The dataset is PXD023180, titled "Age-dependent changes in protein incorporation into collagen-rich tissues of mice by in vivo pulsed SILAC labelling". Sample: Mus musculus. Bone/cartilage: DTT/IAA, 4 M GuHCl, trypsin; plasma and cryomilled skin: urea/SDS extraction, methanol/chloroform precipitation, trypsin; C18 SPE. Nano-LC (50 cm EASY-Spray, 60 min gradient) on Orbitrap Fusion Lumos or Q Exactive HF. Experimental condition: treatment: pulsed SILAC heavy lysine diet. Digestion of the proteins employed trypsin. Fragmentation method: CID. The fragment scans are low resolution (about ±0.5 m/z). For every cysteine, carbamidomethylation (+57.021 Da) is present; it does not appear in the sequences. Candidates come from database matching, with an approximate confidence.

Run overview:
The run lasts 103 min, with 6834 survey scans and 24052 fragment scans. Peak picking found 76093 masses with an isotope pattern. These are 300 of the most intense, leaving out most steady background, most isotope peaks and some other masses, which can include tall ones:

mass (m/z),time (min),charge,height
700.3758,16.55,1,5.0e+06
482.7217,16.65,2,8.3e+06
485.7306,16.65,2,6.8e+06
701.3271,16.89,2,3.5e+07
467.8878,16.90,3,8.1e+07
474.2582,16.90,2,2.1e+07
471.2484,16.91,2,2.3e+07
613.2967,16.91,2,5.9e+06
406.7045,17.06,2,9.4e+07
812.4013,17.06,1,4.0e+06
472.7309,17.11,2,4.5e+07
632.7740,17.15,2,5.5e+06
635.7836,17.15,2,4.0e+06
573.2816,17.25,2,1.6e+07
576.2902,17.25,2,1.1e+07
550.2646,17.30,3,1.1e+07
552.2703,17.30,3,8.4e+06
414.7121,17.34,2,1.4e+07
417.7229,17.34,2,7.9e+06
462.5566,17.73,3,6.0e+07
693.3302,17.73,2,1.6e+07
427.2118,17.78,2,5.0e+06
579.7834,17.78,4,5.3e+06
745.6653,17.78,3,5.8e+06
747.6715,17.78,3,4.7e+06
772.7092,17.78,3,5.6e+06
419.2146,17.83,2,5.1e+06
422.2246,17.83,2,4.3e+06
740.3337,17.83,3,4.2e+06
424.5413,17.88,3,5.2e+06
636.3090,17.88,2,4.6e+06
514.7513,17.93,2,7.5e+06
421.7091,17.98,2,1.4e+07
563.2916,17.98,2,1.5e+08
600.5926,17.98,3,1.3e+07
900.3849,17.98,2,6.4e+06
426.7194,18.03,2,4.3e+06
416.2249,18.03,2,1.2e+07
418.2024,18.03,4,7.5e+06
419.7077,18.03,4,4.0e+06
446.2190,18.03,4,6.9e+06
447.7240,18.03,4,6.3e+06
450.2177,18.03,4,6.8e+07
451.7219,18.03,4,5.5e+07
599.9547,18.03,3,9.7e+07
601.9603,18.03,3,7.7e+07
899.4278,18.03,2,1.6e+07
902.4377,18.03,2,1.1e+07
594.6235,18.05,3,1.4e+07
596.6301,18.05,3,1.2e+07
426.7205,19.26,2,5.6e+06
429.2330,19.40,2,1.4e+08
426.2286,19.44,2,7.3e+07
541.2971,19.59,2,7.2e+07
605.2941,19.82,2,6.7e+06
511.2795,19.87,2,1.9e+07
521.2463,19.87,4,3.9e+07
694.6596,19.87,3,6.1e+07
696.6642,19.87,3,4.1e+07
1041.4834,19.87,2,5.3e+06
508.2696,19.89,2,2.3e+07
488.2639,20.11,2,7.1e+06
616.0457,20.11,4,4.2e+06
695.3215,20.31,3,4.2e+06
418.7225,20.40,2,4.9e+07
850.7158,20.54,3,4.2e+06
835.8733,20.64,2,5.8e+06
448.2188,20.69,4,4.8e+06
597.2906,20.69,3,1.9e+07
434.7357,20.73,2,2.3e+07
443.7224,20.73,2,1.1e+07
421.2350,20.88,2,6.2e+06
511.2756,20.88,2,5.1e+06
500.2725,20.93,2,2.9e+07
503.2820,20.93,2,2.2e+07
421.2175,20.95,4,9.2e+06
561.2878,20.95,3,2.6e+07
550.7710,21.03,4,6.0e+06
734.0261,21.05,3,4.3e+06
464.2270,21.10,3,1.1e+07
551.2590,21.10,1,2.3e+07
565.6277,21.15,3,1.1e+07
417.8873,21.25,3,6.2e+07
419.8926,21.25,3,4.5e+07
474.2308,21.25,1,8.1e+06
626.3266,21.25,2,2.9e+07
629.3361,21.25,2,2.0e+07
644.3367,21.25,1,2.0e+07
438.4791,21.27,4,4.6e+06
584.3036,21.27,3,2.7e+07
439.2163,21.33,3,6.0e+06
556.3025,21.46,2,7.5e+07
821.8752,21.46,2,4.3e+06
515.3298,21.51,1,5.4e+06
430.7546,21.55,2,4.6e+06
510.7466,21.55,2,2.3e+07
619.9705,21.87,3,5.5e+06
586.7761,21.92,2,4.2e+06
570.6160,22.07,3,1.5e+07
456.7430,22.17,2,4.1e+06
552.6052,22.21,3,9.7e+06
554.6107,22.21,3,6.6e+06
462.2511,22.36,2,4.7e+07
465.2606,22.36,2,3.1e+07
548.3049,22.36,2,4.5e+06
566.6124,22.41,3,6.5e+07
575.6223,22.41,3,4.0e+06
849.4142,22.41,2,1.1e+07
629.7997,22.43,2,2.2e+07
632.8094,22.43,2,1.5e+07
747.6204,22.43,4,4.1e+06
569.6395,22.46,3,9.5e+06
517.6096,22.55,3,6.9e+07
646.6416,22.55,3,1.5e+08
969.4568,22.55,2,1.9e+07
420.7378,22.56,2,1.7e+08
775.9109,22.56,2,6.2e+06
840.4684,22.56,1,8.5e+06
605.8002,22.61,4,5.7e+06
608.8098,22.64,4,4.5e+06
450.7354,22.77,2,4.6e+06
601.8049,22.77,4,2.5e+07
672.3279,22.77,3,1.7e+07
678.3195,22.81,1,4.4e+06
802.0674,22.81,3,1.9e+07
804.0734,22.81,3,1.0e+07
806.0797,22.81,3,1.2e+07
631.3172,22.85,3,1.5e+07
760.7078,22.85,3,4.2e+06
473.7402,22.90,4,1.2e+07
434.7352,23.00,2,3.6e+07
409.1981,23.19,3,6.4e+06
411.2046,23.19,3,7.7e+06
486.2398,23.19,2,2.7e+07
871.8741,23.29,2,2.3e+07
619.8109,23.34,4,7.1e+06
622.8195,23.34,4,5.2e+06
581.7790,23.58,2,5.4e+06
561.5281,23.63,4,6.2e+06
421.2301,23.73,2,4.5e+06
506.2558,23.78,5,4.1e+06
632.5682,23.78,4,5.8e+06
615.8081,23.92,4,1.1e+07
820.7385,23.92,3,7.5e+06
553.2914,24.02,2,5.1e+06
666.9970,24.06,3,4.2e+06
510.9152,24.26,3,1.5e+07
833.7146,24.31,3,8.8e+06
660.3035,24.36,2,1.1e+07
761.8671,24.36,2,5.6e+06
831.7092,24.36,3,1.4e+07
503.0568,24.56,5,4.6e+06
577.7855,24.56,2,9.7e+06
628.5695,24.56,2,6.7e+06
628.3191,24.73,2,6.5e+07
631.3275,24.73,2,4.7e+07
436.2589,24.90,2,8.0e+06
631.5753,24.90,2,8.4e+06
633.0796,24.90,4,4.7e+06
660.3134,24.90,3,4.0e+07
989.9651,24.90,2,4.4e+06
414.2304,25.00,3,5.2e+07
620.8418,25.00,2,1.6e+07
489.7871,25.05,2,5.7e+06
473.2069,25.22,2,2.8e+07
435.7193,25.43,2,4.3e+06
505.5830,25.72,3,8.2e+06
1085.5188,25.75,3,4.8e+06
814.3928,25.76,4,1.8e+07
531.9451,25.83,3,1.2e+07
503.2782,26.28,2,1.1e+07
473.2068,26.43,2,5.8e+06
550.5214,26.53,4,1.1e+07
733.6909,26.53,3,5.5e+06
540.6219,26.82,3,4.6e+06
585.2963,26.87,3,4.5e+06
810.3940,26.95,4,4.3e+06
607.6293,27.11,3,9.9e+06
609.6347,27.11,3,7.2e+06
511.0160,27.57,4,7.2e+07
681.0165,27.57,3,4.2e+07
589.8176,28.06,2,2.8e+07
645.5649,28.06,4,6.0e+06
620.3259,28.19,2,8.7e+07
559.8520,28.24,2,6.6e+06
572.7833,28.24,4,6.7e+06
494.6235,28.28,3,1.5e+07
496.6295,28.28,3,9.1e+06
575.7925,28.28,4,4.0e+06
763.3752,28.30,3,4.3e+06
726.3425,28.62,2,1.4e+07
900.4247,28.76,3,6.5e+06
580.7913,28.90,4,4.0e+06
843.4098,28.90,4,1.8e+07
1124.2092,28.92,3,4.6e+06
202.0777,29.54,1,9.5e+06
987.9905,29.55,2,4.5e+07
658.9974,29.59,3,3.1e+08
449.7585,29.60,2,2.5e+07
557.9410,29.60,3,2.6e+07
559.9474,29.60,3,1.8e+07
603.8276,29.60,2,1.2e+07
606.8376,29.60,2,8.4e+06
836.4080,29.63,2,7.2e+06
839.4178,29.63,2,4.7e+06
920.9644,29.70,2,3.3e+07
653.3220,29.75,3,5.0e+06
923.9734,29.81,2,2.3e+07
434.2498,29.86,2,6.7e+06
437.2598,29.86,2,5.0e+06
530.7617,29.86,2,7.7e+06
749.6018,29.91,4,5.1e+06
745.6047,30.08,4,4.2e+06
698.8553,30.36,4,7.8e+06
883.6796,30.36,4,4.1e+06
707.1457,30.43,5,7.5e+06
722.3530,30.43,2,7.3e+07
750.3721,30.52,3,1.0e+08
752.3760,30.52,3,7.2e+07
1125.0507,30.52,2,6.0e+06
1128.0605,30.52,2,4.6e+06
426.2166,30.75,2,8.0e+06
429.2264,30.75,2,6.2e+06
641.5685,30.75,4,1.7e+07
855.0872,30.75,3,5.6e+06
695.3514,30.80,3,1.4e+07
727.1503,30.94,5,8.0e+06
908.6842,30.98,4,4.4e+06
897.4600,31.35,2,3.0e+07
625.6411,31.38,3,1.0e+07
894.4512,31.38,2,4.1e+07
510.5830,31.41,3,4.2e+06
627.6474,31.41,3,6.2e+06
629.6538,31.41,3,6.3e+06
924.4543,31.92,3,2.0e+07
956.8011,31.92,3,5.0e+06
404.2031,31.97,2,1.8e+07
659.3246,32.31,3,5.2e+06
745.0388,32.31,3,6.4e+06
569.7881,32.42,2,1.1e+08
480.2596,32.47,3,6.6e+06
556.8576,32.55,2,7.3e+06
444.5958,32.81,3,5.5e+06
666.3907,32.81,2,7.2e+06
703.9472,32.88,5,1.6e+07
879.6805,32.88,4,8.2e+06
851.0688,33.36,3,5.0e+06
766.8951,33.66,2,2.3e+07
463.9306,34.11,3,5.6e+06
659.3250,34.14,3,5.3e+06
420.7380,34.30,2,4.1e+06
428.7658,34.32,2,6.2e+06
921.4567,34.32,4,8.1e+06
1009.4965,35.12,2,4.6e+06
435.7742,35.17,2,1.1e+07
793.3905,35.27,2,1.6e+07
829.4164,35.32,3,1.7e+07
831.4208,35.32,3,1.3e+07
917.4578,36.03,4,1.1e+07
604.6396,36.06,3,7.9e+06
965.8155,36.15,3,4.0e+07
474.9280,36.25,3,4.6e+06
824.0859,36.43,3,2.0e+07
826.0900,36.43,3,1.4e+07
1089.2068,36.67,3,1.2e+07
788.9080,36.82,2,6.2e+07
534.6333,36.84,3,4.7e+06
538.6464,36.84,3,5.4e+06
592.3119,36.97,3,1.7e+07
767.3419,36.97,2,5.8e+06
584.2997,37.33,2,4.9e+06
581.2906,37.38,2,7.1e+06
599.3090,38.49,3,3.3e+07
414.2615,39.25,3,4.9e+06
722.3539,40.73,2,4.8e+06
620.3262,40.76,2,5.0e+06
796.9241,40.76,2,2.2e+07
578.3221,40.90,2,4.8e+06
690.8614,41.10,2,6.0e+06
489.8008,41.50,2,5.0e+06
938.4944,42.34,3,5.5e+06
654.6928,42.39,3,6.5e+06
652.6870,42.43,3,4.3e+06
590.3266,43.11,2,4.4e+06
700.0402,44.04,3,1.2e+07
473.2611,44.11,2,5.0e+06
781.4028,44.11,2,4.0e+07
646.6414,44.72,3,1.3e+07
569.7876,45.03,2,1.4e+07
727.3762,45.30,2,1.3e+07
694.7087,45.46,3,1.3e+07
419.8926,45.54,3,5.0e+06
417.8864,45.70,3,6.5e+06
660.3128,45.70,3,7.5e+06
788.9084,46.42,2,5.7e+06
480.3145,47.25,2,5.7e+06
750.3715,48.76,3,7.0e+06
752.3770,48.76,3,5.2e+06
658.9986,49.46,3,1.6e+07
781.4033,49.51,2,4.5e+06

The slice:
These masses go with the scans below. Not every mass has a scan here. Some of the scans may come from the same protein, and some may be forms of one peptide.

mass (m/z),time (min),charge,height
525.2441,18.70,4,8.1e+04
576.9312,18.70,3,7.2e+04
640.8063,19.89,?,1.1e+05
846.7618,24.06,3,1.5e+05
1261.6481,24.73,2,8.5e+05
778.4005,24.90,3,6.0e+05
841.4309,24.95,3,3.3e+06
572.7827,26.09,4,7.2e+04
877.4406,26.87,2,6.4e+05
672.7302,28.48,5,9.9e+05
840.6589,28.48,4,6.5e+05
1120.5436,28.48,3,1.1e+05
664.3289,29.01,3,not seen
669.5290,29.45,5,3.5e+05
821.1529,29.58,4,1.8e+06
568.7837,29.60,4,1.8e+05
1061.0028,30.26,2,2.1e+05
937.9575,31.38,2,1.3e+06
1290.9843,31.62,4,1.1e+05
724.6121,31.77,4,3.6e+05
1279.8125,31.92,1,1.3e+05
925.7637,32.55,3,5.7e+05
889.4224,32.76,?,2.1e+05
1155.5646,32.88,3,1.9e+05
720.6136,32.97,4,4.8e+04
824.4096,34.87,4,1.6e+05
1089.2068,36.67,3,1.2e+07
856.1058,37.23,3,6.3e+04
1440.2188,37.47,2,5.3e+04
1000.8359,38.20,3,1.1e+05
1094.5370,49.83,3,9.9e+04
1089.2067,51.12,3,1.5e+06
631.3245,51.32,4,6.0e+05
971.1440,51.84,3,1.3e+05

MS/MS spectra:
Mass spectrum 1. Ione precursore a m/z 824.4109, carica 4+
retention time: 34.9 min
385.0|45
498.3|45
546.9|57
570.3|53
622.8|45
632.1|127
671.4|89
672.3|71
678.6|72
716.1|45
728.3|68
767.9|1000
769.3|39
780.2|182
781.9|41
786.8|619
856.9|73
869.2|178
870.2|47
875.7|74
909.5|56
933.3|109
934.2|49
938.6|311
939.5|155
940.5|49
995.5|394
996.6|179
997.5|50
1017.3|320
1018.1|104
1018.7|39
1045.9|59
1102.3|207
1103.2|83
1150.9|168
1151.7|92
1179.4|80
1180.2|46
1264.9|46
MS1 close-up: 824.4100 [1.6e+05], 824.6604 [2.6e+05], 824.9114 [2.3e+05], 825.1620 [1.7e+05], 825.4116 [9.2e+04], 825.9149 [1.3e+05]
Peptide candidates:
1) DGARGLTGPIGPP[Oxidation]GPAGAP[Oxidation]GDKGEAGPSGPP[Oxidation]GPTGAR, probability 25%
2) anything else, probability 75%
Protein: Collagen alpha-1(I) chain (Col1a1, P11087), if the peptide is right
Fragment matches:
- b11++, 498.3
- b12++, 546.9
- b6, 570.3
- b14++, 632.1
- y7 or b7, 671.4
- b16++, 716.1
- b8, 728.3
- b18++, 780.2
- y27+++, 786.8
- y19++, 869.2
- y21++, 933.3
- b10, 938.6
- b10 iso1, 939.5
- b11, 995.5
- b11 iso1, 996.6
- y23++ or b35+++, 1017.3
- y25++, 1102.3
- y26++, 1150.9

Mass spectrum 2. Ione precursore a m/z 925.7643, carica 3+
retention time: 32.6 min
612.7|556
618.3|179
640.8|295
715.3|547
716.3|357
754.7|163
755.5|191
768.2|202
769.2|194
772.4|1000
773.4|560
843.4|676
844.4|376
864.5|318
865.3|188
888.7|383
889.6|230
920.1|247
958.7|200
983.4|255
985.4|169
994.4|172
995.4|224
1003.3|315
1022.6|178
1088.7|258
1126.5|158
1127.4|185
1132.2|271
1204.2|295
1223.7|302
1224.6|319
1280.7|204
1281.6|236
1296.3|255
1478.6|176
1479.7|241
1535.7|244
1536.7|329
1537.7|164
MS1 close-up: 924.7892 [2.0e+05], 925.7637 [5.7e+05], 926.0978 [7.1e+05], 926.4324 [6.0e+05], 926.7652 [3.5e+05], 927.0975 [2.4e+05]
Peptide candidates:
1) QGPSGSSGERGPP[Oxidation]GPMGPP[Oxidation]GLAGPP[Oxidation]GESGR, probability 35%
2) anything else, probability 65%
Protein: Collagen alpha-1(I) chain (Col1a1, P11087), if the peptide is right
Fragment matches:
- y13++, 612.7
- y6, 618.3
- y14++, 640.8
- y7, 715.3
- y16++ or y24+++, 754.7
- y8, 772.4
- y8 iso1, 773.4
- y9, 843.4
- y9 iso1, 844.4
- y28+++, 864.5
- y19++, 888.7
- parent-H2O+++, 920.1
- b11-NH3, 983.4
- y21++ or y11-H2O, 995.4
- y12, 1126.5
- y13, 1223.7
- y14, 1280.7

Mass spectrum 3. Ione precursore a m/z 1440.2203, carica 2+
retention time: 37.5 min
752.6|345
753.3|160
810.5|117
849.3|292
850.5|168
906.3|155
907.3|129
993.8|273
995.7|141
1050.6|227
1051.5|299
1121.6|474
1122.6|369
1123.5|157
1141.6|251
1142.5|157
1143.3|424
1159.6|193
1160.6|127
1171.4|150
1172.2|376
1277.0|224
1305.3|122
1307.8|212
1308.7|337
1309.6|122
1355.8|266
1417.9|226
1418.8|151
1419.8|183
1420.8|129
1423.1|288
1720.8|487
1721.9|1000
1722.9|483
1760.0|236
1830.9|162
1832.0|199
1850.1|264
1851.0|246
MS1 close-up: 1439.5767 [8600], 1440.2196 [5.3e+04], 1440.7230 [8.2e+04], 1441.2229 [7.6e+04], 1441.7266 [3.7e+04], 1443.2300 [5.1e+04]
Peptide candidates:
1) GLTGPIGPP[Oxidation]GPAGAP[Oxidation]GDKGEAGPSGPPGPTGAR, probability 30%
2) anything else, probability 70%
Protein: Collagen alpha-1(I) chain (Col1a1, P11087), if the peptide is right
Fragment matches:
- y8, 752.6
- y11, 993.8
- y12, 1050.6
- y13, 1121.6
- y13 iso1, 1122.6
- b14-H2O, 1141.6
- b14-H2O iso1, 1142.5
- b14, 1159.6
- b14 iso1, 1160.6
- y27++, 1171.4
- y15, 1307.8
- y19, 1720.8
- y21-H2O, 1830.9

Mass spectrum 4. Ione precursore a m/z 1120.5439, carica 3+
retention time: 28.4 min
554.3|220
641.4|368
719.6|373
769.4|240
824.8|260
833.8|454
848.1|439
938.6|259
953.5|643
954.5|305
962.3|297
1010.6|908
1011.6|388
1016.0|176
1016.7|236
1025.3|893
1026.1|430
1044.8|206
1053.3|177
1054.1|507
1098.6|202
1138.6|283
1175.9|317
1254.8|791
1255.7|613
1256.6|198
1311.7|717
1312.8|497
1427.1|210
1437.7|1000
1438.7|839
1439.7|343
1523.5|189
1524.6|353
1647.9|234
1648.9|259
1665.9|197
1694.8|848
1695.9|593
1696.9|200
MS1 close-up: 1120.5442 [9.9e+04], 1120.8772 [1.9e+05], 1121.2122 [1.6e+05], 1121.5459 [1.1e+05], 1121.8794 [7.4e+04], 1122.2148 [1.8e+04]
Peptide candidates: unassigned

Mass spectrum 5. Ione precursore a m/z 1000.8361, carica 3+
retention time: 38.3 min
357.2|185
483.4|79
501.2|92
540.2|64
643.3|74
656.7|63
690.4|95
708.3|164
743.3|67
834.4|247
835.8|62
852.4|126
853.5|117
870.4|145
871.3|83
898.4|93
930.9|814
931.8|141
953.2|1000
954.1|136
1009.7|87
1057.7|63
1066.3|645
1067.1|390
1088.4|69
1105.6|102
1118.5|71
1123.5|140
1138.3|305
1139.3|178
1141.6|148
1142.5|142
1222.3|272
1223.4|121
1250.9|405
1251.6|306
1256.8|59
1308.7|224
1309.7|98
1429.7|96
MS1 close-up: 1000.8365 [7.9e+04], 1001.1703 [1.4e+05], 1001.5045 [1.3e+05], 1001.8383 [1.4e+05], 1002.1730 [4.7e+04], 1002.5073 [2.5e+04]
Peptide candidates:
1) GSP[Oxidation]GADGPAGSP[Oxidation]GTPGPQGIAGQRGVVGLP[Oxidation]GQR, probability 35%
2) anything else, probability 65%
Protein: Collagen alpha-1(I) chain (Col1a1, P11087), if the peptide is right
Fragment matches:
- b6, 501.2
- b7-H2O, 540.2
- y6, 643.3
- b9-H2O, 708.3
- y27+++, 834.4
- b11-H2O, 852.4
- b11, 870.4
- b11 iso1, 871.3
- y9, 898.4
- y19++, 930.9
- y31+++, 953.2
- y21++, 1009.7
- y22++, 1066.3
- b14-H2O, 1123.5
- y24++, 1138.3
- b14, 1141.6
- y26++, 1222.3
- y27++, 1250.9
- y28++, 1308.7

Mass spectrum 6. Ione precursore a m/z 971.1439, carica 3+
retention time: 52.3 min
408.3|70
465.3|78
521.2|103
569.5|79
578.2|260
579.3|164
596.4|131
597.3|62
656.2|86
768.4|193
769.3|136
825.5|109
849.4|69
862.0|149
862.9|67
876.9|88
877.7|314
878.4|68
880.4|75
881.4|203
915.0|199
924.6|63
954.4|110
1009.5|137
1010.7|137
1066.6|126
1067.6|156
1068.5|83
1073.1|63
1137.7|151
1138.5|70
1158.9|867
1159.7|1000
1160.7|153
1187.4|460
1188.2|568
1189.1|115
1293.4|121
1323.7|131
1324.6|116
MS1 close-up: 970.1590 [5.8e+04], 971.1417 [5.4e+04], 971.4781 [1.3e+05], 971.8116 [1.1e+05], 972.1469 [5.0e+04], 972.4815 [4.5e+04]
Peptide candidates: not identified

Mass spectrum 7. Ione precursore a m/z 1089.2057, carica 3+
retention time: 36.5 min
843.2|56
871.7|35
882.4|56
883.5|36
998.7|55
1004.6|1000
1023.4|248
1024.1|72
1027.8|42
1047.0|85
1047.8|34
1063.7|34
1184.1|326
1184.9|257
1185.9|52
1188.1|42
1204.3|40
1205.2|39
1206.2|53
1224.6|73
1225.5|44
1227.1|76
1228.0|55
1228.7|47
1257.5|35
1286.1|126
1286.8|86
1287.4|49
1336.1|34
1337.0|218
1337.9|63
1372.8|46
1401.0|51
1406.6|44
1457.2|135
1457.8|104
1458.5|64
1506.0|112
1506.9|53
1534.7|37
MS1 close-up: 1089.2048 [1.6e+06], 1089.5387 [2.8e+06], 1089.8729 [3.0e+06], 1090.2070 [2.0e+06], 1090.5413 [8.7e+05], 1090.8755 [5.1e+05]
Peptide candidates: unassigned

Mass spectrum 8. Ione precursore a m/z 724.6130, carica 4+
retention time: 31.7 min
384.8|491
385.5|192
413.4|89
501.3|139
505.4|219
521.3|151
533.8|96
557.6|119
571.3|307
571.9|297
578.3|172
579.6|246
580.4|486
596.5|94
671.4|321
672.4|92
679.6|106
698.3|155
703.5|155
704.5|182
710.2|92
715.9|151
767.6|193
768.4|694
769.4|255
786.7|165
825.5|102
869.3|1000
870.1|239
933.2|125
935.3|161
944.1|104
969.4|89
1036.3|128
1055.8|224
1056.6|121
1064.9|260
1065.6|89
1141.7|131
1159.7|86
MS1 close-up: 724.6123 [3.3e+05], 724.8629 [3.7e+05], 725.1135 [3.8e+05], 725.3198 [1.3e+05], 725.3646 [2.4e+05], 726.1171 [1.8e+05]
Peptide candidates:
1) GLTGPIGPP[Oxidation]GPAGAP[Oxidation]GDKGEAGPSGPP[Oxidation]GPTGAR, probability 35%
2) anything else, probability 65%
Protein: Collagen alpha-1(I) chain (Col1a1, P11087), if the peptide is right
Fragment matches:
- y8++, 384.8
- y9++, 413.4
- y5, 501.3
- y11++, 505.4
- b6-H2O, 521.3
- y12++, 533.8
- b7-H2O, 578.3
- b14++, 580.4
- y7, 671.4
- y7 iso1, 672.4
- y26+++, 767.6
- y8, 768.4
- y8 iso1, 769.4
- y27+++ or b18++, 786.7
- y9, 825.5
- y19++, 869.3
- y21++, 933.2
- b22++, 944.1
- b24++ or y24-H2O++, 1036.3
- b25++, 1064.9
- b14-H2O or y26-H2O++, 1141.7
- b14, 1159.7

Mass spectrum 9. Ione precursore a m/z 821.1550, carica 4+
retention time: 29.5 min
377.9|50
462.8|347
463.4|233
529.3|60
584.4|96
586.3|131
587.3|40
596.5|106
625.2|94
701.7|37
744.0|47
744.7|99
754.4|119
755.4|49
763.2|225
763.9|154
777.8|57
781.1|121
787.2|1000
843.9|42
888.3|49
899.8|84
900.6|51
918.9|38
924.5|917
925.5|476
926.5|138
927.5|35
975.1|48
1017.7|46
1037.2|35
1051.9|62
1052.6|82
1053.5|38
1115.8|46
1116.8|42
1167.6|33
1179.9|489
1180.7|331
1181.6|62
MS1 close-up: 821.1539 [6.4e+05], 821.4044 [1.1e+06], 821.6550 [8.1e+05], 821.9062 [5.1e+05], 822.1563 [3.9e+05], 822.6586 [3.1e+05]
Peptide candidates:
1) AGERGLP[Oxidation]GPP[Oxidation]GAVGPAGKDGEAGAQGAP[Oxidation]GPAGPAGER, probability 25%
2) anything else, probability 75%
Protein: Collagen alpha-1(I) chain (Col1a1, P11087), if the peptide is right
Fragment matches:
- y10++, 462.8
- y5, 529.3
- b6, 584.4
- y6, 586.3
- y6 iso1, 587.3
- b13++, 596.5
- b14++, 625.2
- y8 or b8, 754.4
- b26+++, 763.2
- b31+++, 899.8
- y10, 924.5
- y10 iso1, 925.5
- y23++, 1017.7
- y12, 1052.6
- y12 iso1, 1053.5
- b25++, 1115.8
- b27++, 1179.9

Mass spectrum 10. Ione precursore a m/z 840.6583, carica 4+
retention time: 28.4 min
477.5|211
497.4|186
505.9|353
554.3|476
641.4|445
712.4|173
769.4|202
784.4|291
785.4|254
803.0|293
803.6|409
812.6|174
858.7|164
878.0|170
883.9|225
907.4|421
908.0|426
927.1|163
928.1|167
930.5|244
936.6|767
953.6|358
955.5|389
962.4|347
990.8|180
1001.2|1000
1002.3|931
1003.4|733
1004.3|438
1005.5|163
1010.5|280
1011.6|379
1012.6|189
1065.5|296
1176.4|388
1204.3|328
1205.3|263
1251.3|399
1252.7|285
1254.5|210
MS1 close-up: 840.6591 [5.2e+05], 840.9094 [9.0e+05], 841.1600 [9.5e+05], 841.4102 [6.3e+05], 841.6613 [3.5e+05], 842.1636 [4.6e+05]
Peptide candidates: unidentified

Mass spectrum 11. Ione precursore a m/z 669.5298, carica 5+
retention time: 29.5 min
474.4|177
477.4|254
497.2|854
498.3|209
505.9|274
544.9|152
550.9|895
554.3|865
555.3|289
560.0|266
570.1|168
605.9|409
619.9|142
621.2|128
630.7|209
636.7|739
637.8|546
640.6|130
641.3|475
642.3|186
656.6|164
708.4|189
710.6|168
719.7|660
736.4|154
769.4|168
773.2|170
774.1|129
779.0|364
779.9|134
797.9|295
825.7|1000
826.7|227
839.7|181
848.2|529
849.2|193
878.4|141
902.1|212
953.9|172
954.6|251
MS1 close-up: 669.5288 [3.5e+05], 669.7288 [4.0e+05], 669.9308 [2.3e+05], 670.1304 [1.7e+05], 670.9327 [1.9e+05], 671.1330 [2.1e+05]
Peptide candidates:
1) GIKGHRGFSGLQGPP[Oxidation]GSP[Oxidation]GSP[Oxidation]GEQGPSGASGPAGPR, probability 35%
2) anything else, probability 65%
Protein: Collagen alpha-1(I) chain (Col1a1, P11087), if the peptide is right
Fragment matches:
- y11++, 477.4
- y5, 497.2
- y5 iso1, 498.3
- y12++, 505.9
- y6, 554.3
- y6 iso1, 555.3
- b12++, 619.9
- b20+++, 636.7
- y7, 641.3
- y7 iso1, 642.3
- y9, 769.4
- b24+++, 779.0
- b17++, 825.7
- y19++, 848.2
- b20++, 953.9

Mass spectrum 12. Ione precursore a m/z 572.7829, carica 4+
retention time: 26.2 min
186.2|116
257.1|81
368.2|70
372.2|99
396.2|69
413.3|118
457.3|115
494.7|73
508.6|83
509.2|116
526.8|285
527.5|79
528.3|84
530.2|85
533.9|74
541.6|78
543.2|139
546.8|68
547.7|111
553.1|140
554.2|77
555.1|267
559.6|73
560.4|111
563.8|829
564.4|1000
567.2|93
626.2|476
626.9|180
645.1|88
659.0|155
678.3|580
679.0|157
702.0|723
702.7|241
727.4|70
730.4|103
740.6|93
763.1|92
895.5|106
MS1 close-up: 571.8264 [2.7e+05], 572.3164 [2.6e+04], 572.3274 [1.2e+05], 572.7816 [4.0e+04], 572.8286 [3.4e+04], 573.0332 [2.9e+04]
Peptide candidates:
1) GQAGVMGFP[Oxidation]GPKGTAGEP[Oxidation]GKAGER, probability 25%
2) GQAGVM[Oxidation]GFPGPKGTAGEP[Oxidation]GKAGER, probability 5%
3) anything else, probability 70%
These differ only in where the modification sits.
Protein: Collagen alpha-1(I) chain (Col1a1, P11087), if the peptide is right
Fragment matches, assuming the first:
- b2, 186.2
- b3, 257.1
- b5-NH3, 396.2
- b5, 413.3
- b6-NH3, 527.5
- y5, 560.4
- y19+++, 626.2
- y22+++, 702.0
- y7, 730.4

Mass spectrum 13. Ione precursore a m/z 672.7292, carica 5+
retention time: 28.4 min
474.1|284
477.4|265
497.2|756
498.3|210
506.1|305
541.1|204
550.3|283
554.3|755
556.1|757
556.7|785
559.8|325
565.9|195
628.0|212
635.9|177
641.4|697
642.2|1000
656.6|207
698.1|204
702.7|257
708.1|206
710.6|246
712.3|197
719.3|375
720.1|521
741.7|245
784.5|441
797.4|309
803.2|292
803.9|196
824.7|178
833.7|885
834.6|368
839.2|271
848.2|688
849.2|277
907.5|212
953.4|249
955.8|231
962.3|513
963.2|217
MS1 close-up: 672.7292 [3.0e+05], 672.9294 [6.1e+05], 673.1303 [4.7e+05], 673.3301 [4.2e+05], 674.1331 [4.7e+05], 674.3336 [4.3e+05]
Peptide candidates: unidentified

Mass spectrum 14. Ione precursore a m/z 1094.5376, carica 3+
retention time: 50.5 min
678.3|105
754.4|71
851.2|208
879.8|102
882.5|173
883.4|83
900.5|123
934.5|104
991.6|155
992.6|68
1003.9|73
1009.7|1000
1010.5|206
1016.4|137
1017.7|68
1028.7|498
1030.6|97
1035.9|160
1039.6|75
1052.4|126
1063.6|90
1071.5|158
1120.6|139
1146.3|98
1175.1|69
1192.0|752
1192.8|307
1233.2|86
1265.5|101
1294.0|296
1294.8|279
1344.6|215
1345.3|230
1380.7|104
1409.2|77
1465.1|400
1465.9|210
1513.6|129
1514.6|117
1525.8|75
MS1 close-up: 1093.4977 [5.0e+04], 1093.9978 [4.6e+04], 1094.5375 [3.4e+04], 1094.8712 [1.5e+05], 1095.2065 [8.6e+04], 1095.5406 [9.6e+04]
Peptide candidates:
1) GAAGPP[Oxidation]GATGFP[Oxidation]GAAGRVGP[Oxidation]P[Oxidation]GPSGNAGPP[Oxidation]GPP[Oxidation]GPVGK, probability 30%
2) anything else, probability 70%
Protein: Collagen alpha-1(I) chain (Col1a1, P11087), if the peptide is right
Fragment matches:
- b9-H2O, 678.3
- y19++, 851.2
- y20++, 879.8
- b11-H2O, 882.5
- b11-H2O iso1, 883.4
- b11, 900.5
- y10, 934.5
- y11, 991.6
- y11 iso1, 992.6
- y23++, 1035.9
- y24++, 1071.5
- b27++, 1146.3
- y27++, 1192.0
- y28++, 1265.5
- y29++, 1294.0
- y30++, 1344.6
- y33++, 1465.1
- y34++, 1513.6

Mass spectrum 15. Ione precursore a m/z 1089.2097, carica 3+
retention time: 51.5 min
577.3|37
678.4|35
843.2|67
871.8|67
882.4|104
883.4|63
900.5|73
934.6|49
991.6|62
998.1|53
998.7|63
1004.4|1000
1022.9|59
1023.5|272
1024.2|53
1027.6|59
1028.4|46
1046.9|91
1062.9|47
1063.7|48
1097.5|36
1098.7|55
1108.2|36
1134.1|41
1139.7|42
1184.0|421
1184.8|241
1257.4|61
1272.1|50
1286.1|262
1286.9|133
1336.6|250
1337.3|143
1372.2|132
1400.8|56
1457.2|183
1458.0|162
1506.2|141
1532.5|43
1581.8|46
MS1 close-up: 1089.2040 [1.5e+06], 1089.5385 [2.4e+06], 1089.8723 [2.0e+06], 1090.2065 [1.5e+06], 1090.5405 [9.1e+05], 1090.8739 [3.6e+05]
Peptide candidates:
1) GAAGP[Oxidation]PGATGFP[Oxidation]GAAGRVGPP[Oxidation]GPSGNAGPP[Oxidation]GPP[Oxidation]GPVGK, probability 15%
2) GAAGPP[Oxidation]GATGFP[Oxidation]GAAGRVGPP[Oxidation]GPSGNAGPP[Oxidation]GPPGP[Oxidation]VGK, probability 15%
3) anything else, probability 70%
These differ only in where the modification sits.
Protein: Collagen alpha-1(I) chain (Col1a1, P11087), if the peptide is right
Fragment matches, assuming the first:
- b8-H2O, 577.3
- b9-H2O, 678.4
- y19++, 843.2
- b11-H2O, 882.4
- b11-H2O iso1, 883.4
- b11, 900.5
- y10, 934.6
- y11, 991.6
- y23++, 1027.6
- y36+++, 1046.9
- y25++, 1098.7
- y27++, 1184.0
- y28++, 1257.4
- y29++, 1286.1
- y30++, 1336.6
- b19, 1581.8

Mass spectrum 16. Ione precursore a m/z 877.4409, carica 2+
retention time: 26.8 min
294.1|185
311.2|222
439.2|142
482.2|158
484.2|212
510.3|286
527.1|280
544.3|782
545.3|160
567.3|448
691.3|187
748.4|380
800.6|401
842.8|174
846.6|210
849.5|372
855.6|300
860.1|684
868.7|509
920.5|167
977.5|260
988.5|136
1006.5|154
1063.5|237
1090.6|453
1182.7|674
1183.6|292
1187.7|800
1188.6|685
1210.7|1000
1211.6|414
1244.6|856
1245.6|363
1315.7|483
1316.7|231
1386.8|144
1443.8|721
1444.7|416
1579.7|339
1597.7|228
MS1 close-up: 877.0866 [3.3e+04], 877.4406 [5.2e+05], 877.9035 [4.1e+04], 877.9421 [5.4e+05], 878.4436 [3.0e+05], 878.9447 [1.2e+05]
Peptide candidates:
1) GPRGAAGPP[Oxidation]GATGFP[Oxidation]GAAGR, probability 75%
2) anything else, probability 25%
Protein: Collagen alpha-1(I) chain (Col1a1, P11087), if the peptide is right
Fragment matches:
- b3-NH3, 294.1
- b3, 311.2
- b5, 439.2
- a6, 482.2
- b6, 510.3
- y6, 544.3
- y6 iso1, 545.3
- b7, 567.3
- y7, 691.3
- y8, 748.4
- y18++, 800.6
- y9, 849.5
- parent-H2O++, 868.7
- y10, 920.5
- y11, 977.5
- b12-H2O, 988.5
- b12, 1006.5
- b13, 1063.5
- y12, 1090.6
- y13, 1187.7
- y13 iso1, 1188.6
- b14, 1210.7
- b14 iso1, 1211.6
- y14, 1244.6
- y14 iso1, 1245.6
- y15, 1315.7
- y15 iso1, 1316.7
- y16, 1386.8
- y17, 1443.8
- y17 iso1, 1444.7
- b19, 1579.7

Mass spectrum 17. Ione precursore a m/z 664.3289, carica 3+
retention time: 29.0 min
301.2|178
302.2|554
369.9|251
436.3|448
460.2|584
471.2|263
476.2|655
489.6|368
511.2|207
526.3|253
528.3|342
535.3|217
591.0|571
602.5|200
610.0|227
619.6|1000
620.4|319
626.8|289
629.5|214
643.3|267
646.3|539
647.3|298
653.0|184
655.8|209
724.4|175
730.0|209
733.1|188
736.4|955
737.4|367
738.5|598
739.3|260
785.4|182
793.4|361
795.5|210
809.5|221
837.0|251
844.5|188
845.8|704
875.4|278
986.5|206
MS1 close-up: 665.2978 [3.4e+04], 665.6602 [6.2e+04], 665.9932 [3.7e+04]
Peptide candidates:
1) NGDRGETGPAGP[Oxidation]AGPIGPAGAR, probability 25%
2) NGDRGETGP[Oxidation]AGPAGPIGPAGAR, probability 10%
3) anything else, probability 65%
These differ only in where the modification sits.
Protein: Collagen alpha-1(I) chain (Col1a1, P11087), if the peptide is right
Fragment matches, assuming the first:
- y8++, 369.9
- y5, 471.2
- y6-NH3, 511.2
- y6, 528.3
- y8, 738.5
- y8 iso1, 739.3
- y9, 795.5
- b18++, 809.5

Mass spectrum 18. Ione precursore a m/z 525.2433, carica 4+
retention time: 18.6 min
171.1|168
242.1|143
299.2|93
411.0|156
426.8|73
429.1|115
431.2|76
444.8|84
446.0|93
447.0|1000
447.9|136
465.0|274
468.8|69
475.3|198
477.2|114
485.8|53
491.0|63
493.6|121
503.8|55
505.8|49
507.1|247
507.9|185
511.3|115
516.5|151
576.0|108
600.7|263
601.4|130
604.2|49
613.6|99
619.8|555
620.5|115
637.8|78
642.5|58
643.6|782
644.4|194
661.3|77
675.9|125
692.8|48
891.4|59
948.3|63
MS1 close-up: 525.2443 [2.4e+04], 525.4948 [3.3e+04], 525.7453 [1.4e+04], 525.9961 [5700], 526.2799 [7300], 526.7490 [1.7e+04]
Peptide candidates:
1) GP[Oxidation]AGPQGP[Oxidation]RGDKGETGEQGDR, probability 45%
2) GP[Oxidation]AGP[Oxidation]QGPRGDKGETGEQGDR, probability 25%
3) anything else, probability 30%
These differ only in where the modification sits.
Protein: Collagen alpha-1(I) chain (Col1a1, P11087), if the peptide is right
Fragment matches, assuming the first:
- b2, 171.1
- b3, 242.1
- b4, 299.2
- y4, 475.3
- b12++, 576.0
- y17+++, 600.7
- y18+++, 619.8
- y19+++, 643.6
- y6, 661.3
- y8, 891.4
- y9, 948.3

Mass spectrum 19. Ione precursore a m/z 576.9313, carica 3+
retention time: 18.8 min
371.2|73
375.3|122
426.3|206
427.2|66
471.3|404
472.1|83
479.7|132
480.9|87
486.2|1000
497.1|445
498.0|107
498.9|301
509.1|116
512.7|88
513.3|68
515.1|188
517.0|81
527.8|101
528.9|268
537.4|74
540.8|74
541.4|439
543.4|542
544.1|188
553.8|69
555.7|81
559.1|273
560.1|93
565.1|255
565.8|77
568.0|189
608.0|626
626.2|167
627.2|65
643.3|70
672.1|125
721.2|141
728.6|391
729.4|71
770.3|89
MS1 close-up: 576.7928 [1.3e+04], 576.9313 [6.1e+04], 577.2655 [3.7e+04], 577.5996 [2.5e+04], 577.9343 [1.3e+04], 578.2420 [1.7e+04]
Peptide candidates:
1) EGSP[Oxidation]GAEGSPGRDGAP[Oxidation]GAK, probability 25%
2) EGSP[Oxidation]GAEGSP[Oxidation]GRDGAPGAK, probability 15%
3) anything else, probability 60%
These differ only in where the modification sits.
Protein: Collagen alpha-1(I) chain (Col1a1, P11087), if the peptide is right
Fragment matches, assuming the first:
- y4-NH3, 371.2
- b5-H2O, 426.3
- b5-H2O iso1, 427.2
- y10++, 471.3
- y16+++, 486.2
- b6-H2O, 497.1
- b6-H2O iso1, 498.0
- b12-H2O++, 540.8
- y12++, 543.4
- y13++, 608.0
- b7-H2O, 626.2
- b7-H2O iso1, 627.2
- y14++, 643.3
- y15++, 672.1
- y16++, 728.6
- b9-H2O or y8-NH3, 770.3

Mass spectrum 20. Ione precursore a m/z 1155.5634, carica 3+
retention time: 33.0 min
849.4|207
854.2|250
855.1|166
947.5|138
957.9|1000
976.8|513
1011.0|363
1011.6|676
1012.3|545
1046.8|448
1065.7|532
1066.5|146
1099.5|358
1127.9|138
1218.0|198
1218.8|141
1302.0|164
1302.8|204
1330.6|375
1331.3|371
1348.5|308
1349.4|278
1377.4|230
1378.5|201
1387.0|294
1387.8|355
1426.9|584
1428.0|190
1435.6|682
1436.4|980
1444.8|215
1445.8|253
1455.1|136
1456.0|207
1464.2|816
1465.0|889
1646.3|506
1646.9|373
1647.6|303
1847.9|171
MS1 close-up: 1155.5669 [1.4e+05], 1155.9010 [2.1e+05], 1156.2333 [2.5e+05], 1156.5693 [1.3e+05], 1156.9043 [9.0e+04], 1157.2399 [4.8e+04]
Peptide candidates:
1) GLTGPIGPP[Oxidation]GPAGAP[Oxidation]GDKGEAGPSGPP[Oxidation]GPTGARGAP[Oxidation]GDR, probability 35%
2) anything else, probability 65%
Protein: Collagen alpha-1(I) chain (Col1a1, P11087), if the peptide is right
Fragment matches:
- y19++, 854.2
- y22++, 1011.0
- y27++, 1218.0
- y29++, 1302.0
- y30++, 1330.6
- y31++, 1387.0
- y32++, 1435.6
- b17, 1444.8
- y33-NH3++ or y33-H2O++, 1455.1
- y33++, 1464.2
- b38++, 1646.3
- y37++, 1647.6

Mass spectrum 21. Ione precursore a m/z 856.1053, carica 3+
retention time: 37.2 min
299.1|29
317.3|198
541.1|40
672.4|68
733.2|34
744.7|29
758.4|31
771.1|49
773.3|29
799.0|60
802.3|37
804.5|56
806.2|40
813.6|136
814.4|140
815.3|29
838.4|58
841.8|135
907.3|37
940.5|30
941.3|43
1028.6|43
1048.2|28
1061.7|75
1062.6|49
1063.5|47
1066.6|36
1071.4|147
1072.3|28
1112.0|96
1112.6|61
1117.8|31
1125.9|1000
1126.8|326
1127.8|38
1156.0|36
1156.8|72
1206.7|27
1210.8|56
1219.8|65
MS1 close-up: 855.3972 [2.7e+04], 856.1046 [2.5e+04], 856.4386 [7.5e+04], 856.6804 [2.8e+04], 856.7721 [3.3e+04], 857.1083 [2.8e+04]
Peptide candidates:
1) GVVGLP[Oxidation]GQRGERGFP[Oxidation]GLP[Oxidation]GPSGEP[Oxidation]GK, probability 30%
2) anything else, probability 70%
Protein: Collagen alpha-1(I) chain (Col1a1, P11087), if the peptide is right
Fragment matches:
- y3, 317.3
- b16++, 799.0
- b19++, 940.5
- b11, 1066.6
- y21++, 1071.4
- b23++, 1125.9
- y23++, 1156.0
- b25++, 1210.8

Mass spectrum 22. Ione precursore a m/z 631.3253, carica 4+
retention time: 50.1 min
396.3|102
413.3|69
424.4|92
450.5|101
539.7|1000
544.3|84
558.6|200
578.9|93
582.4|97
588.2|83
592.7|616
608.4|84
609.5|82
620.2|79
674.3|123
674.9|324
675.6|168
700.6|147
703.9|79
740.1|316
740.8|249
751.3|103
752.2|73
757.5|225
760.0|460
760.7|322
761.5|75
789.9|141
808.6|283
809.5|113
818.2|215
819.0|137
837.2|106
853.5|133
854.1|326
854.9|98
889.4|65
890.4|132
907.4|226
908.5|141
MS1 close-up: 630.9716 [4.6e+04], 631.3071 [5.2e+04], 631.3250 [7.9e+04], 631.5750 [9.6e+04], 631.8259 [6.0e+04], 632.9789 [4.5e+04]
Peptide candidates:
1) VGPP[Oxidation]GPSGNAGPP[Oxidation]GPP[Oxidation]GPVGKEGGKGPR, probability 30%
2) anything else, probability 70%
Protein: Collagen alpha-1(I) chain (Col1a1, P11087), if the peptide is right
Fragment matches:
- b5, 424.4
- y14+++, 450.5
- y17+++, 539.7
- y18+++, 558.6
- b14-H2O++, 578.9
- b7, 608.4
- y20+++, 620.2
- y14++, 674.9
- y7 or y23+++, 700.6
- y16++, 760.0
- y17++ or y27+++, 808.6
- y18++, 837.2
- b11-H2O, 889.4
- b11-NH3, 890.4
- b11, 907.4
- b11 iso1, 908.5

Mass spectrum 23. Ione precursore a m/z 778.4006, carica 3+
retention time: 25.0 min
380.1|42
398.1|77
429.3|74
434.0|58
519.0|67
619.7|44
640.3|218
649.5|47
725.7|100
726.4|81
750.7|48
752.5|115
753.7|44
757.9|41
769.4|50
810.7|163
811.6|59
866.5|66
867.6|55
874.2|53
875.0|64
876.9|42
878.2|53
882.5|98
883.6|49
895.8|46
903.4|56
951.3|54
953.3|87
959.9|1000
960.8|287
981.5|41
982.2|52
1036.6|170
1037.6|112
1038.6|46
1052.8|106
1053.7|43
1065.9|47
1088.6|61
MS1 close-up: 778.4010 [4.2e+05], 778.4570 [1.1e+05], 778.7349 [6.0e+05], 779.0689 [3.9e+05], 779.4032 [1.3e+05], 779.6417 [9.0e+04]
Peptide candidates:
1) GTAGEP[Oxidation]GKAGERGLP[Oxidation]GPP[Oxidation]GAVGPAGK, probability 25%
2) anything else, probability 75%
Protein: Collagen alpha-1(I) chain (Col1a1, P11087), if the peptide is right
Fragment matches:
- b5-H2O, 398.1
- y5, 429.3
- y12++, 519.0
- y21+++ or b14-H2O++, 640.3
- b14++, 649.5
- b16-H2O++ or y24+++, 725.7
- y9-NH3, 752.5
- y9-NH3 iso1, 753.7
- y9, 769.4
- y18++, 810.7
- y10, 866.5
- b21++, 953.3
- y21++, 959.9
- b22++, 981.5
- y12, 1036.6
- y12 iso1, 1037.6
- y23++, 1052.8

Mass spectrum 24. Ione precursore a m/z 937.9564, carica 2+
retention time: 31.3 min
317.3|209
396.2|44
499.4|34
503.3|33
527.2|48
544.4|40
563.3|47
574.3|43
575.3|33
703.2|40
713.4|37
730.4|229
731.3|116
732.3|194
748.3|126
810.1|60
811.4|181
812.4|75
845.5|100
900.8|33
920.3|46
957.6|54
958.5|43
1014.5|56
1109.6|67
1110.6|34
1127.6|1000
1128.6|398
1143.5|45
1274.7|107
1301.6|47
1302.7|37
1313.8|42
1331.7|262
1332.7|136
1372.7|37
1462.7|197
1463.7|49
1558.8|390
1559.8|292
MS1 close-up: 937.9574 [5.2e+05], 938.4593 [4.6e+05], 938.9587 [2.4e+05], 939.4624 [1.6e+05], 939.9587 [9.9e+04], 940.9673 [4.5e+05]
Peptide candidates:
1) GQAGVMGFP[Oxidation]GPKGTAGEP[Oxidation]GK, probability 75%
2) anything else, probability 25%
Protein: Collagen alpha-1(I) chain (Col1a1, P11087), if the peptide is right
Fragment matches:
- y3, 317.3
- b5-NH3, 396.2
- y5, 503.3
- b6-NH3, 527.2
- b6, 544.4
- y6, 574.3
- b8-H2O, 730.4
- y8, 732.3
- b8, 748.3
- y17++, 810.1
- y18++, 845.5
- y10, 957.6
- y11, 1014.5
- y12-H2O, 1109.6
- y12, 1127.6
- y12 iso1, 1128.6
- b12, 1143.5
- y13, 1274.7
- b14, 1301.6
- b14 iso1, 1302.7
- y14-H2O, 1313.8
- y14, 1331.7
- y14 iso1, 1332.7
- b15, 1372.7
- y15, 1462.7
- y15 iso1, 1463.7
- b17, 1558.8
- b17 iso1, 1559.8

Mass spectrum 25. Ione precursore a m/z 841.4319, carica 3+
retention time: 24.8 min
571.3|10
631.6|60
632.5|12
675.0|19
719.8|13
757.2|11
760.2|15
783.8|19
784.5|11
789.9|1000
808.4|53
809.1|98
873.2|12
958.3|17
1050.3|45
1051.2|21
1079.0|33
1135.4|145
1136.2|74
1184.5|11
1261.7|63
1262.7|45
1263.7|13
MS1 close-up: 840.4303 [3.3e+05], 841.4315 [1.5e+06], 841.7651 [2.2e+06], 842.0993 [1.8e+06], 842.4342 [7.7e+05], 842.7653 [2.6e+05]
Peptide candidates:
1) VGPP[Oxidation]GPSGNAGPP[Oxidation]GPP[Oxidation]GPVGKEGGKGPR, probability 30%
2) anything else, probability 70%
Protein: Collagen alpha-1(I) chain (Col1a1, P11087), if the peptide is right
Fragment matches:
- y26+++, 789.9
- y23++, 1050.3
- y24++, 1079.0
- y25++, 1135.4

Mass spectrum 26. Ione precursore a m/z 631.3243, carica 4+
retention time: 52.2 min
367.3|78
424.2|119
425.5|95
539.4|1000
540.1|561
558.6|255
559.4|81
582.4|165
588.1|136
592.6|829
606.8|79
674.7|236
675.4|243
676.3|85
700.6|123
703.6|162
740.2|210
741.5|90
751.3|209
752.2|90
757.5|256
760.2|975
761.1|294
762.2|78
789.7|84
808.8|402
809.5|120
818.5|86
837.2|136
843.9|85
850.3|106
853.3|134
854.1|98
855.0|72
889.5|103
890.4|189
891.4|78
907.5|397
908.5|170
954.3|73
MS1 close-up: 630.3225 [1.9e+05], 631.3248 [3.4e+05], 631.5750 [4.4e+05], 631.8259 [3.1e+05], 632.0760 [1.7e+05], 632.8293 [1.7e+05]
Peptide candidates:
1) VGPP[Oxidation]GPSGNAGPP[Oxidation]GPP[Oxidation]GPVGKEGGKGPR, probability 30%
2) anything else, probability 70%
Protein: Collagen alpha-1(I) chain (Col1a1, P11087), if the peptide is right
Fragment matches:
- b4, 367.3
- b5, 424.2
- y17+++, 539.4
- y18+++, 558.6
- b14++, 588.1
- y14++, 674.7
- y23+++ or y7, 700.6
- y15++, 703.6
- y16++, 760.2
- y26+++, 789.7
- y17++ or y27+++, 808.8
- y18++, 837.2
- b10, 850.3
- b11-H2O, 889.5
- b11-NH3, 890.4
- b11-NH3 iso1, 891.4
- b11, 907.5
- b11 iso1, 908.5

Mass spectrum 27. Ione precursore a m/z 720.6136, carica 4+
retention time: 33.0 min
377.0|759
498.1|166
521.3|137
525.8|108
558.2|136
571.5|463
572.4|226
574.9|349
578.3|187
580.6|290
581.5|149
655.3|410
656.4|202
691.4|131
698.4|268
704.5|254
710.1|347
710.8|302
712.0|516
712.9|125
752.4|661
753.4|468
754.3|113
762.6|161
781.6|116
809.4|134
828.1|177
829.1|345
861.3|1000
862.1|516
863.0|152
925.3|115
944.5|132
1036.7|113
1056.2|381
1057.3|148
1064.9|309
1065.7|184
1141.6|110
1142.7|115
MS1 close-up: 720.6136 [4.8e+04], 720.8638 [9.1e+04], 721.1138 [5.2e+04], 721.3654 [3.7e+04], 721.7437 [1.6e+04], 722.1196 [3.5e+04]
Peptide candidates:
1) GLTGPIGPP[Oxidation]GPAGAP[Oxidation]GDKGEAGPSGPPGPTGAR, probability 30%
2) anything else, probability 70%
Protein: Collagen alpha-1(I) chain (Col1a1, P11087), if the peptide is right
Fragment matches:
- y8++, 377.0
- b6-H2O, 521.3
- y12++, 525.8
- y6, 558.2
- b7-H2O, 578.3
- y7, 655.3
- y7 iso1, 656.4
- y8, 752.4
- y9, 809.4
- y19++, 861.3
- y21++, 925.3
- b25++, 1064.9
- b14-H2O, 1141.6
- y26++, 1142.7

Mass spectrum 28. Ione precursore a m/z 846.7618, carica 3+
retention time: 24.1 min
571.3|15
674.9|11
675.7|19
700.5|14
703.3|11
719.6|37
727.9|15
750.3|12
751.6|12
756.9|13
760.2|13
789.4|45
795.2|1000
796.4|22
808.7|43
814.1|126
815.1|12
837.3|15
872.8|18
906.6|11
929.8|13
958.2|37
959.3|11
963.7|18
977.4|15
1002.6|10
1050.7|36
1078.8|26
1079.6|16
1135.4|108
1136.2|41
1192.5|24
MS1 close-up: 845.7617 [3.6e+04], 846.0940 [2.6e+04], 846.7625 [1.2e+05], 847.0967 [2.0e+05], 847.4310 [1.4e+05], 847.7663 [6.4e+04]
Peptide candidates:
1) VGP[Oxidation]P[Oxidation]GPSGNAGPP[Oxidation]GPP[Oxidation]GPVGKEGGKGPR, probability 25%
2) VGPP[Oxidation]GP[Oxidation]SGNAGPP[Oxidation]GPP[Oxidation]GPVGKEGGKGPR, probability 5%
3) anything else, probability 70%
These differ only in where the modification sits.
Protein: Collagen alpha-1(I) chain (Col1a1, P11087), if the peptide is right
Fragment matches, assuming the first:
- y24+++, 719.6
- b9, 795.2
- y17++, 808.7
- y27+++, 814.1
- y21++, 958.2
- y24++, 1078.8
- y25++, 1135.4

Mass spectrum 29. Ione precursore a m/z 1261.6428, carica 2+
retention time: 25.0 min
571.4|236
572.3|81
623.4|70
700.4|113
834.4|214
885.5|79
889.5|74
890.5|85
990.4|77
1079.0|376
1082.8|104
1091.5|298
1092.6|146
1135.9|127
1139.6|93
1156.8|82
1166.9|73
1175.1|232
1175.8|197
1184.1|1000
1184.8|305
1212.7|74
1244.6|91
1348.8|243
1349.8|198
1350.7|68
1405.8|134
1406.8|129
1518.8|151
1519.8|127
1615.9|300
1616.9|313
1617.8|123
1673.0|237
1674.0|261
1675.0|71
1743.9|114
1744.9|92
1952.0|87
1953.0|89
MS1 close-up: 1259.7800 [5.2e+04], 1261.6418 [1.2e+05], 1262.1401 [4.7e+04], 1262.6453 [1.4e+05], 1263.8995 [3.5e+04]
Peptide candidates:
1) VGPP[Oxidation]GPSGNAGPP[Oxidation]GPP[Oxidation]GPVGKEGGKGPR, probability 30%
2) anything else, probability 70%
Protein: Collagen alpha-1(I) chain (Col1a1, P11087), if the peptide is right
Fragment matches:
- y6, 571.4
- y6 iso1, 572.3
- y7, 700.4
- y9, 885.5
- b11-H2O, 889.5
- b11-NH3, 890.5
- y24++, 1079.0
- y26++, 1184.1
- y14, 1348.8
- y14 iso1, 1349.8
- y15, 1405.8
- y15 iso1, 1406.8
- y16, 1518.8
- y16 iso1, 1519.8
- y17, 1615.9
- y17 iso1, 1616.9
- y18, 1673.0
- y18 iso1, 1674.0
- y19, 1743.9
- y19 iso1, 1744.9
- b22, 1952.0
- b22 iso1, 1953.0

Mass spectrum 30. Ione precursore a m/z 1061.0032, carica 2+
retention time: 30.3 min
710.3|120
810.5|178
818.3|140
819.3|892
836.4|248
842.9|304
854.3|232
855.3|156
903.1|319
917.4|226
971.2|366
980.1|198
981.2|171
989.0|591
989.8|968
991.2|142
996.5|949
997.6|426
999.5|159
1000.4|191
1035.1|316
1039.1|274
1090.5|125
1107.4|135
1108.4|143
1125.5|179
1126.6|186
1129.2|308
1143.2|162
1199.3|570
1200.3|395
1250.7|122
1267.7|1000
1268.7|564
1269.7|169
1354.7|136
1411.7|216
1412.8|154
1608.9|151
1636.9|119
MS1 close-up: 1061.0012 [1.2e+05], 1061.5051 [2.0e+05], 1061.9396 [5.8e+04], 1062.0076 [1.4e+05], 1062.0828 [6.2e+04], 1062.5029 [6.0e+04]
Peptide candidates:
1) GSPGADGPAGSP[Oxidation]GTP[Oxidation]GPQGIAGQR, probability 35%
2) GSPGADGPAGSP[Oxidation]GTPGP[Oxidation]QGIAGQR, probability 5%
3) anything else, probability 60%
These differ only in where the modification sits.
Protein: Collagen alpha-1(I) chain (Col1a1, P11087), if the peptide is right
Fragment matches, assuming the first:
- b9, 710.3
- y18++, 819.3
- b11-H2O, 836.4
- b11, 854.3
- b11 iso1, 855.3
- y22-H2O++, 980.1
- y22++, 989.0
- y10, 996.5
- y10 iso1, 997.6
- b14-H2O, 1107.4
- b14, 1125.5
- y13, 1267.7
- y13 iso1, 1268.7
- y14, 1354.7
- y15, 1411.7
- y15 iso1, 1412.8
- y18, 1636.9

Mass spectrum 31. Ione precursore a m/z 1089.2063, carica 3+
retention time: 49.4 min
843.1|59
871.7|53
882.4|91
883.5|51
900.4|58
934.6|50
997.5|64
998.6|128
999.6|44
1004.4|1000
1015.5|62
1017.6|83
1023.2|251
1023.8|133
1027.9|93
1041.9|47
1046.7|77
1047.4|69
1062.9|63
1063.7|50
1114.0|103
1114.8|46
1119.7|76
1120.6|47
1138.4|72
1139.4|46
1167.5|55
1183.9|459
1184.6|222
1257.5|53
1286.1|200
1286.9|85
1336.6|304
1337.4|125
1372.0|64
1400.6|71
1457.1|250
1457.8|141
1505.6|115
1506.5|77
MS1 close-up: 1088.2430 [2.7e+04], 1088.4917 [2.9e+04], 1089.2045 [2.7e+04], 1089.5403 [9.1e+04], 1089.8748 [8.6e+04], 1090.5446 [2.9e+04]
Peptide candidates:
1) GAAGPP[Oxidation]GATGFP[Oxidation]GAAGRVGPP[Oxidation]GPSGNAGPP[Oxidation]GPP[Oxidation]GPVGK, probability 30%
2) anything else, probability 70%
Protein: Collagen alpha-1(I) chain (Col1a1, P11087), if the peptide is right
Fragment matches:
- y19++, 843.1
- y20++, 871.7
- b11-H2O, 882.4
- b11-H2O iso1, 883.5
- b11, 900.4
- y10, 934.6
- y35+++, 1023.2
- y23++, 1027.9
- y27++, 1183.9
- a15, 1184.6
- y29++, 1286.1
- y30++, 1336.6
- y33++, 1457.1
- y17-NH3, 1457.8
- y34++, 1505.6

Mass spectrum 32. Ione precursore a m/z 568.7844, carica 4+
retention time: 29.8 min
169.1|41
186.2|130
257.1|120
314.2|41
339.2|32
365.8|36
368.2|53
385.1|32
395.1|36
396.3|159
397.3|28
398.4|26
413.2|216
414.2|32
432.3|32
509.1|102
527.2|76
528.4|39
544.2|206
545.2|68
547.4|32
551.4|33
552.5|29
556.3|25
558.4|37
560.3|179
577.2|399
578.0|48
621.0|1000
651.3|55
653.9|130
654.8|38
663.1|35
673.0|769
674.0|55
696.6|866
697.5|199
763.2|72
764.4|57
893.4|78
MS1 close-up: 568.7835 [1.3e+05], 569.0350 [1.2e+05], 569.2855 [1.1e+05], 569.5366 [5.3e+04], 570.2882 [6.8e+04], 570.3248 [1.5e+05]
Peptide candidates:
1) GQAGVMGFP[Oxidation]GPKGTAGEPGKAGER, probability 15%
2) GQAGVMGFPGPKGTAGEP[Oxidation]GKAGER, probability 15%
3) anything else, probability 70%
These differ only in where the modification sits.
Protein: Collagen alpha-1(I) chain (Col1a1, P11087), if the peptide is right
Fragment matches, assuming the first:
- b2-NH3, 169.1
- b2, 186.2
- b3, 257.1
- b4, 314.2
- b5-H2O, 395.1
- b5-NH3, 396.3
- b5-NH3 iso1, 397.3
- b5, 413.2
- y4, 432.3
- y16+++, 509.1
- b6-NH3, 527.2
- b6, 544.2
- b6 iso1, 545.2
- y5, 560.3
- y18+++, 577.2
- y19+++, 621.0
- y20+++, 653.9
- y21+++, 673.0
- y22+++, 696.6

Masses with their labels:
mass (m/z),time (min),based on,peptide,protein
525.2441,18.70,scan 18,GP[Oxidation]AGPQGP[Oxidation]RGDKGETGEQGDR (only a guess),"Col1a1, if the peptide is right"
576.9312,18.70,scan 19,EGSP[Oxidation]GAEGSPGRDGAP[Oxidation]GAK (only a guess),"Col1a1, if the peptide is right"
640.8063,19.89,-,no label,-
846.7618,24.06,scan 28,VGP[Oxidation]P[Oxidation]GPSGNAGPP[Oxidation]GPP[Oxidation]GPVGKEGGKGPR (only a guess),"Col1a1, if the peptide is right"
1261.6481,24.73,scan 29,VGPP[Oxidation]GPSGNAGPP[Oxidation]GPP[Oxidation]GPVGKEGGKGPR (only a guess),"Col1a1, if the peptide is right"
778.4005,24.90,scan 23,GTAGEP[Oxidation]GKAGERGLP[Oxidation]GPP[Oxidation]GAVGPAGK (only a guess),"Col1a1, if the peptide is right"
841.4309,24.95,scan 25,VGPP[Oxidation]GPSGNAGPP[Oxidation]GPP[Oxidation]GPVGKEGGKGPR (only a guess),"Col1a1, if the peptide is right"
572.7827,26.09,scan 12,GQAGVMGFP[Oxidation]GPKGTAGEP[Oxidation]GKAGER (only a guess),"Col1a1, if the peptide is right"
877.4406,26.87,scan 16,GPRGAAGPP[Oxidation]GATGFP[Oxidation]GAAGR (uncertain),"Col1a1, if the peptide is right"
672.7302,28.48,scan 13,no label,-
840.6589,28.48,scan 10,no label,-
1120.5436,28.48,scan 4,no label,-
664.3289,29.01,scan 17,NGDRGETGPAGP[Oxidation]AGPIGPAGAR (only a guess),"Col1a1, if the peptide is right"
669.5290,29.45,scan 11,GIKGHRGFSGLQGPP[Oxidation]GSP[Oxidation]GSP[Oxidation]GEQGPSGASGPAGPR (only a guess),"Col1a1, if the peptide is right"
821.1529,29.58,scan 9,AGERGLP[Oxidation]GPP[Oxidation]GAVGPAGKDGEAGAQGAP[Oxidation]GPAGPAGER (only a guess),"Col1a1, if the peptide is right"
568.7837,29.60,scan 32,GQAGVMGFP[Oxidation]GPKGTAGEPGKAGER (only a guess),"Col1a1, if the peptide is right"
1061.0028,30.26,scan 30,GSPGADGPAGSP[Oxidation]GTP[Oxidation]GPQGIAGQR (only a guess),"Col1a1, if the peptide is right"
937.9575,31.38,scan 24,GQAGVMGFP[Oxidation]GPKGTAGEP[Oxidation]GK (uncertain),"Col1a1, if the peptide is right"
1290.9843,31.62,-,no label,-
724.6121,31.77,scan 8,GLTGPIGPP[Oxidation]GPAGAP[Oxidation]GDKGEAGPSGPP[Oxidation]GPTGAR (only a guess),"Col1a1, if the peptide is right"
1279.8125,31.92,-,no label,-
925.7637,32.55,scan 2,QGPSGSSGERGPP[Oxidation]GPMGPP[Oxidation]GLAGPP[Oxidation]GESGR (only a guess),"Col1a1, if the peptide is right"
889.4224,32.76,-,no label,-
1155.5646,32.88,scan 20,GLTGPIGPP[Oxidation]GPAGAP[Oxidation]GDKGEAGPSGPP[Oxidation]GPTGARGAP[Oxidation]GDR (only a guess),"Col1a1, if the peptide is right"
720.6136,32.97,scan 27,GLTGPIGPP[Oxidation]GPAGAP[Oxidation]GDKGEAGPSGPPGPTGAR (only a guess),"Col1a1, if the peptide is right"
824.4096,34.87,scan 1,DGARGLTGPIGPP[Oxidation]GPAGAP[Oxidation]GDKGEAGPSGPP[Oxidation]GPTGAR (only a guess),"Col1a1, if the peptide is right"
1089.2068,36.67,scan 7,no label,-
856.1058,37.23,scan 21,GVVGLP[Oxidation]GQRGERGFP[Oxidation]GLP[Oxidation]GPSGEP[Oxidation]GK (only a guess),"Col1a1, if the peptide is right"
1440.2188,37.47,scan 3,GLTGPIGPP[Oxidation]GPAGAP[Oxidation]GDKGEAGPSGPPGPTGAR (only a guess),"Col1a1, if the peptide is right"
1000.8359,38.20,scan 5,GSP[Oxidation]GADGPAGSP[Oxidation]GTPGPQGIAGQRGVVGLP[Oxidation]GQR (only a guess),"Col1a1, if the peptide is right"
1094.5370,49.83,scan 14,GAAGPP[Oxidation]GATGFP[Oxidation]GAAGRVGP[Oxidation]P[Oxidation]GPSGNAGPP[Oxidation]GPP[Oxidation]GPVGK (only a guess),"Col1a1, if the peptide is right"
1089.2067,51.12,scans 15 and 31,GAAGPP[Oxidation]GATGFP[Oxidation]GAAGRVGPP[Oxidation]GPSGNAGPP[Oxidation]GPP[Oxidation]GPVGK (only a guess),"Col1a1, if the peptide is right"
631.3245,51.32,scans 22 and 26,VGPP[Oxidation]GPSGNAGPP[Oxidation]GPP[Oxidation]GPVGKEGGKGPR (only a guess),"Col1a1, if the peptide is right"
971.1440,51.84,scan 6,no label,-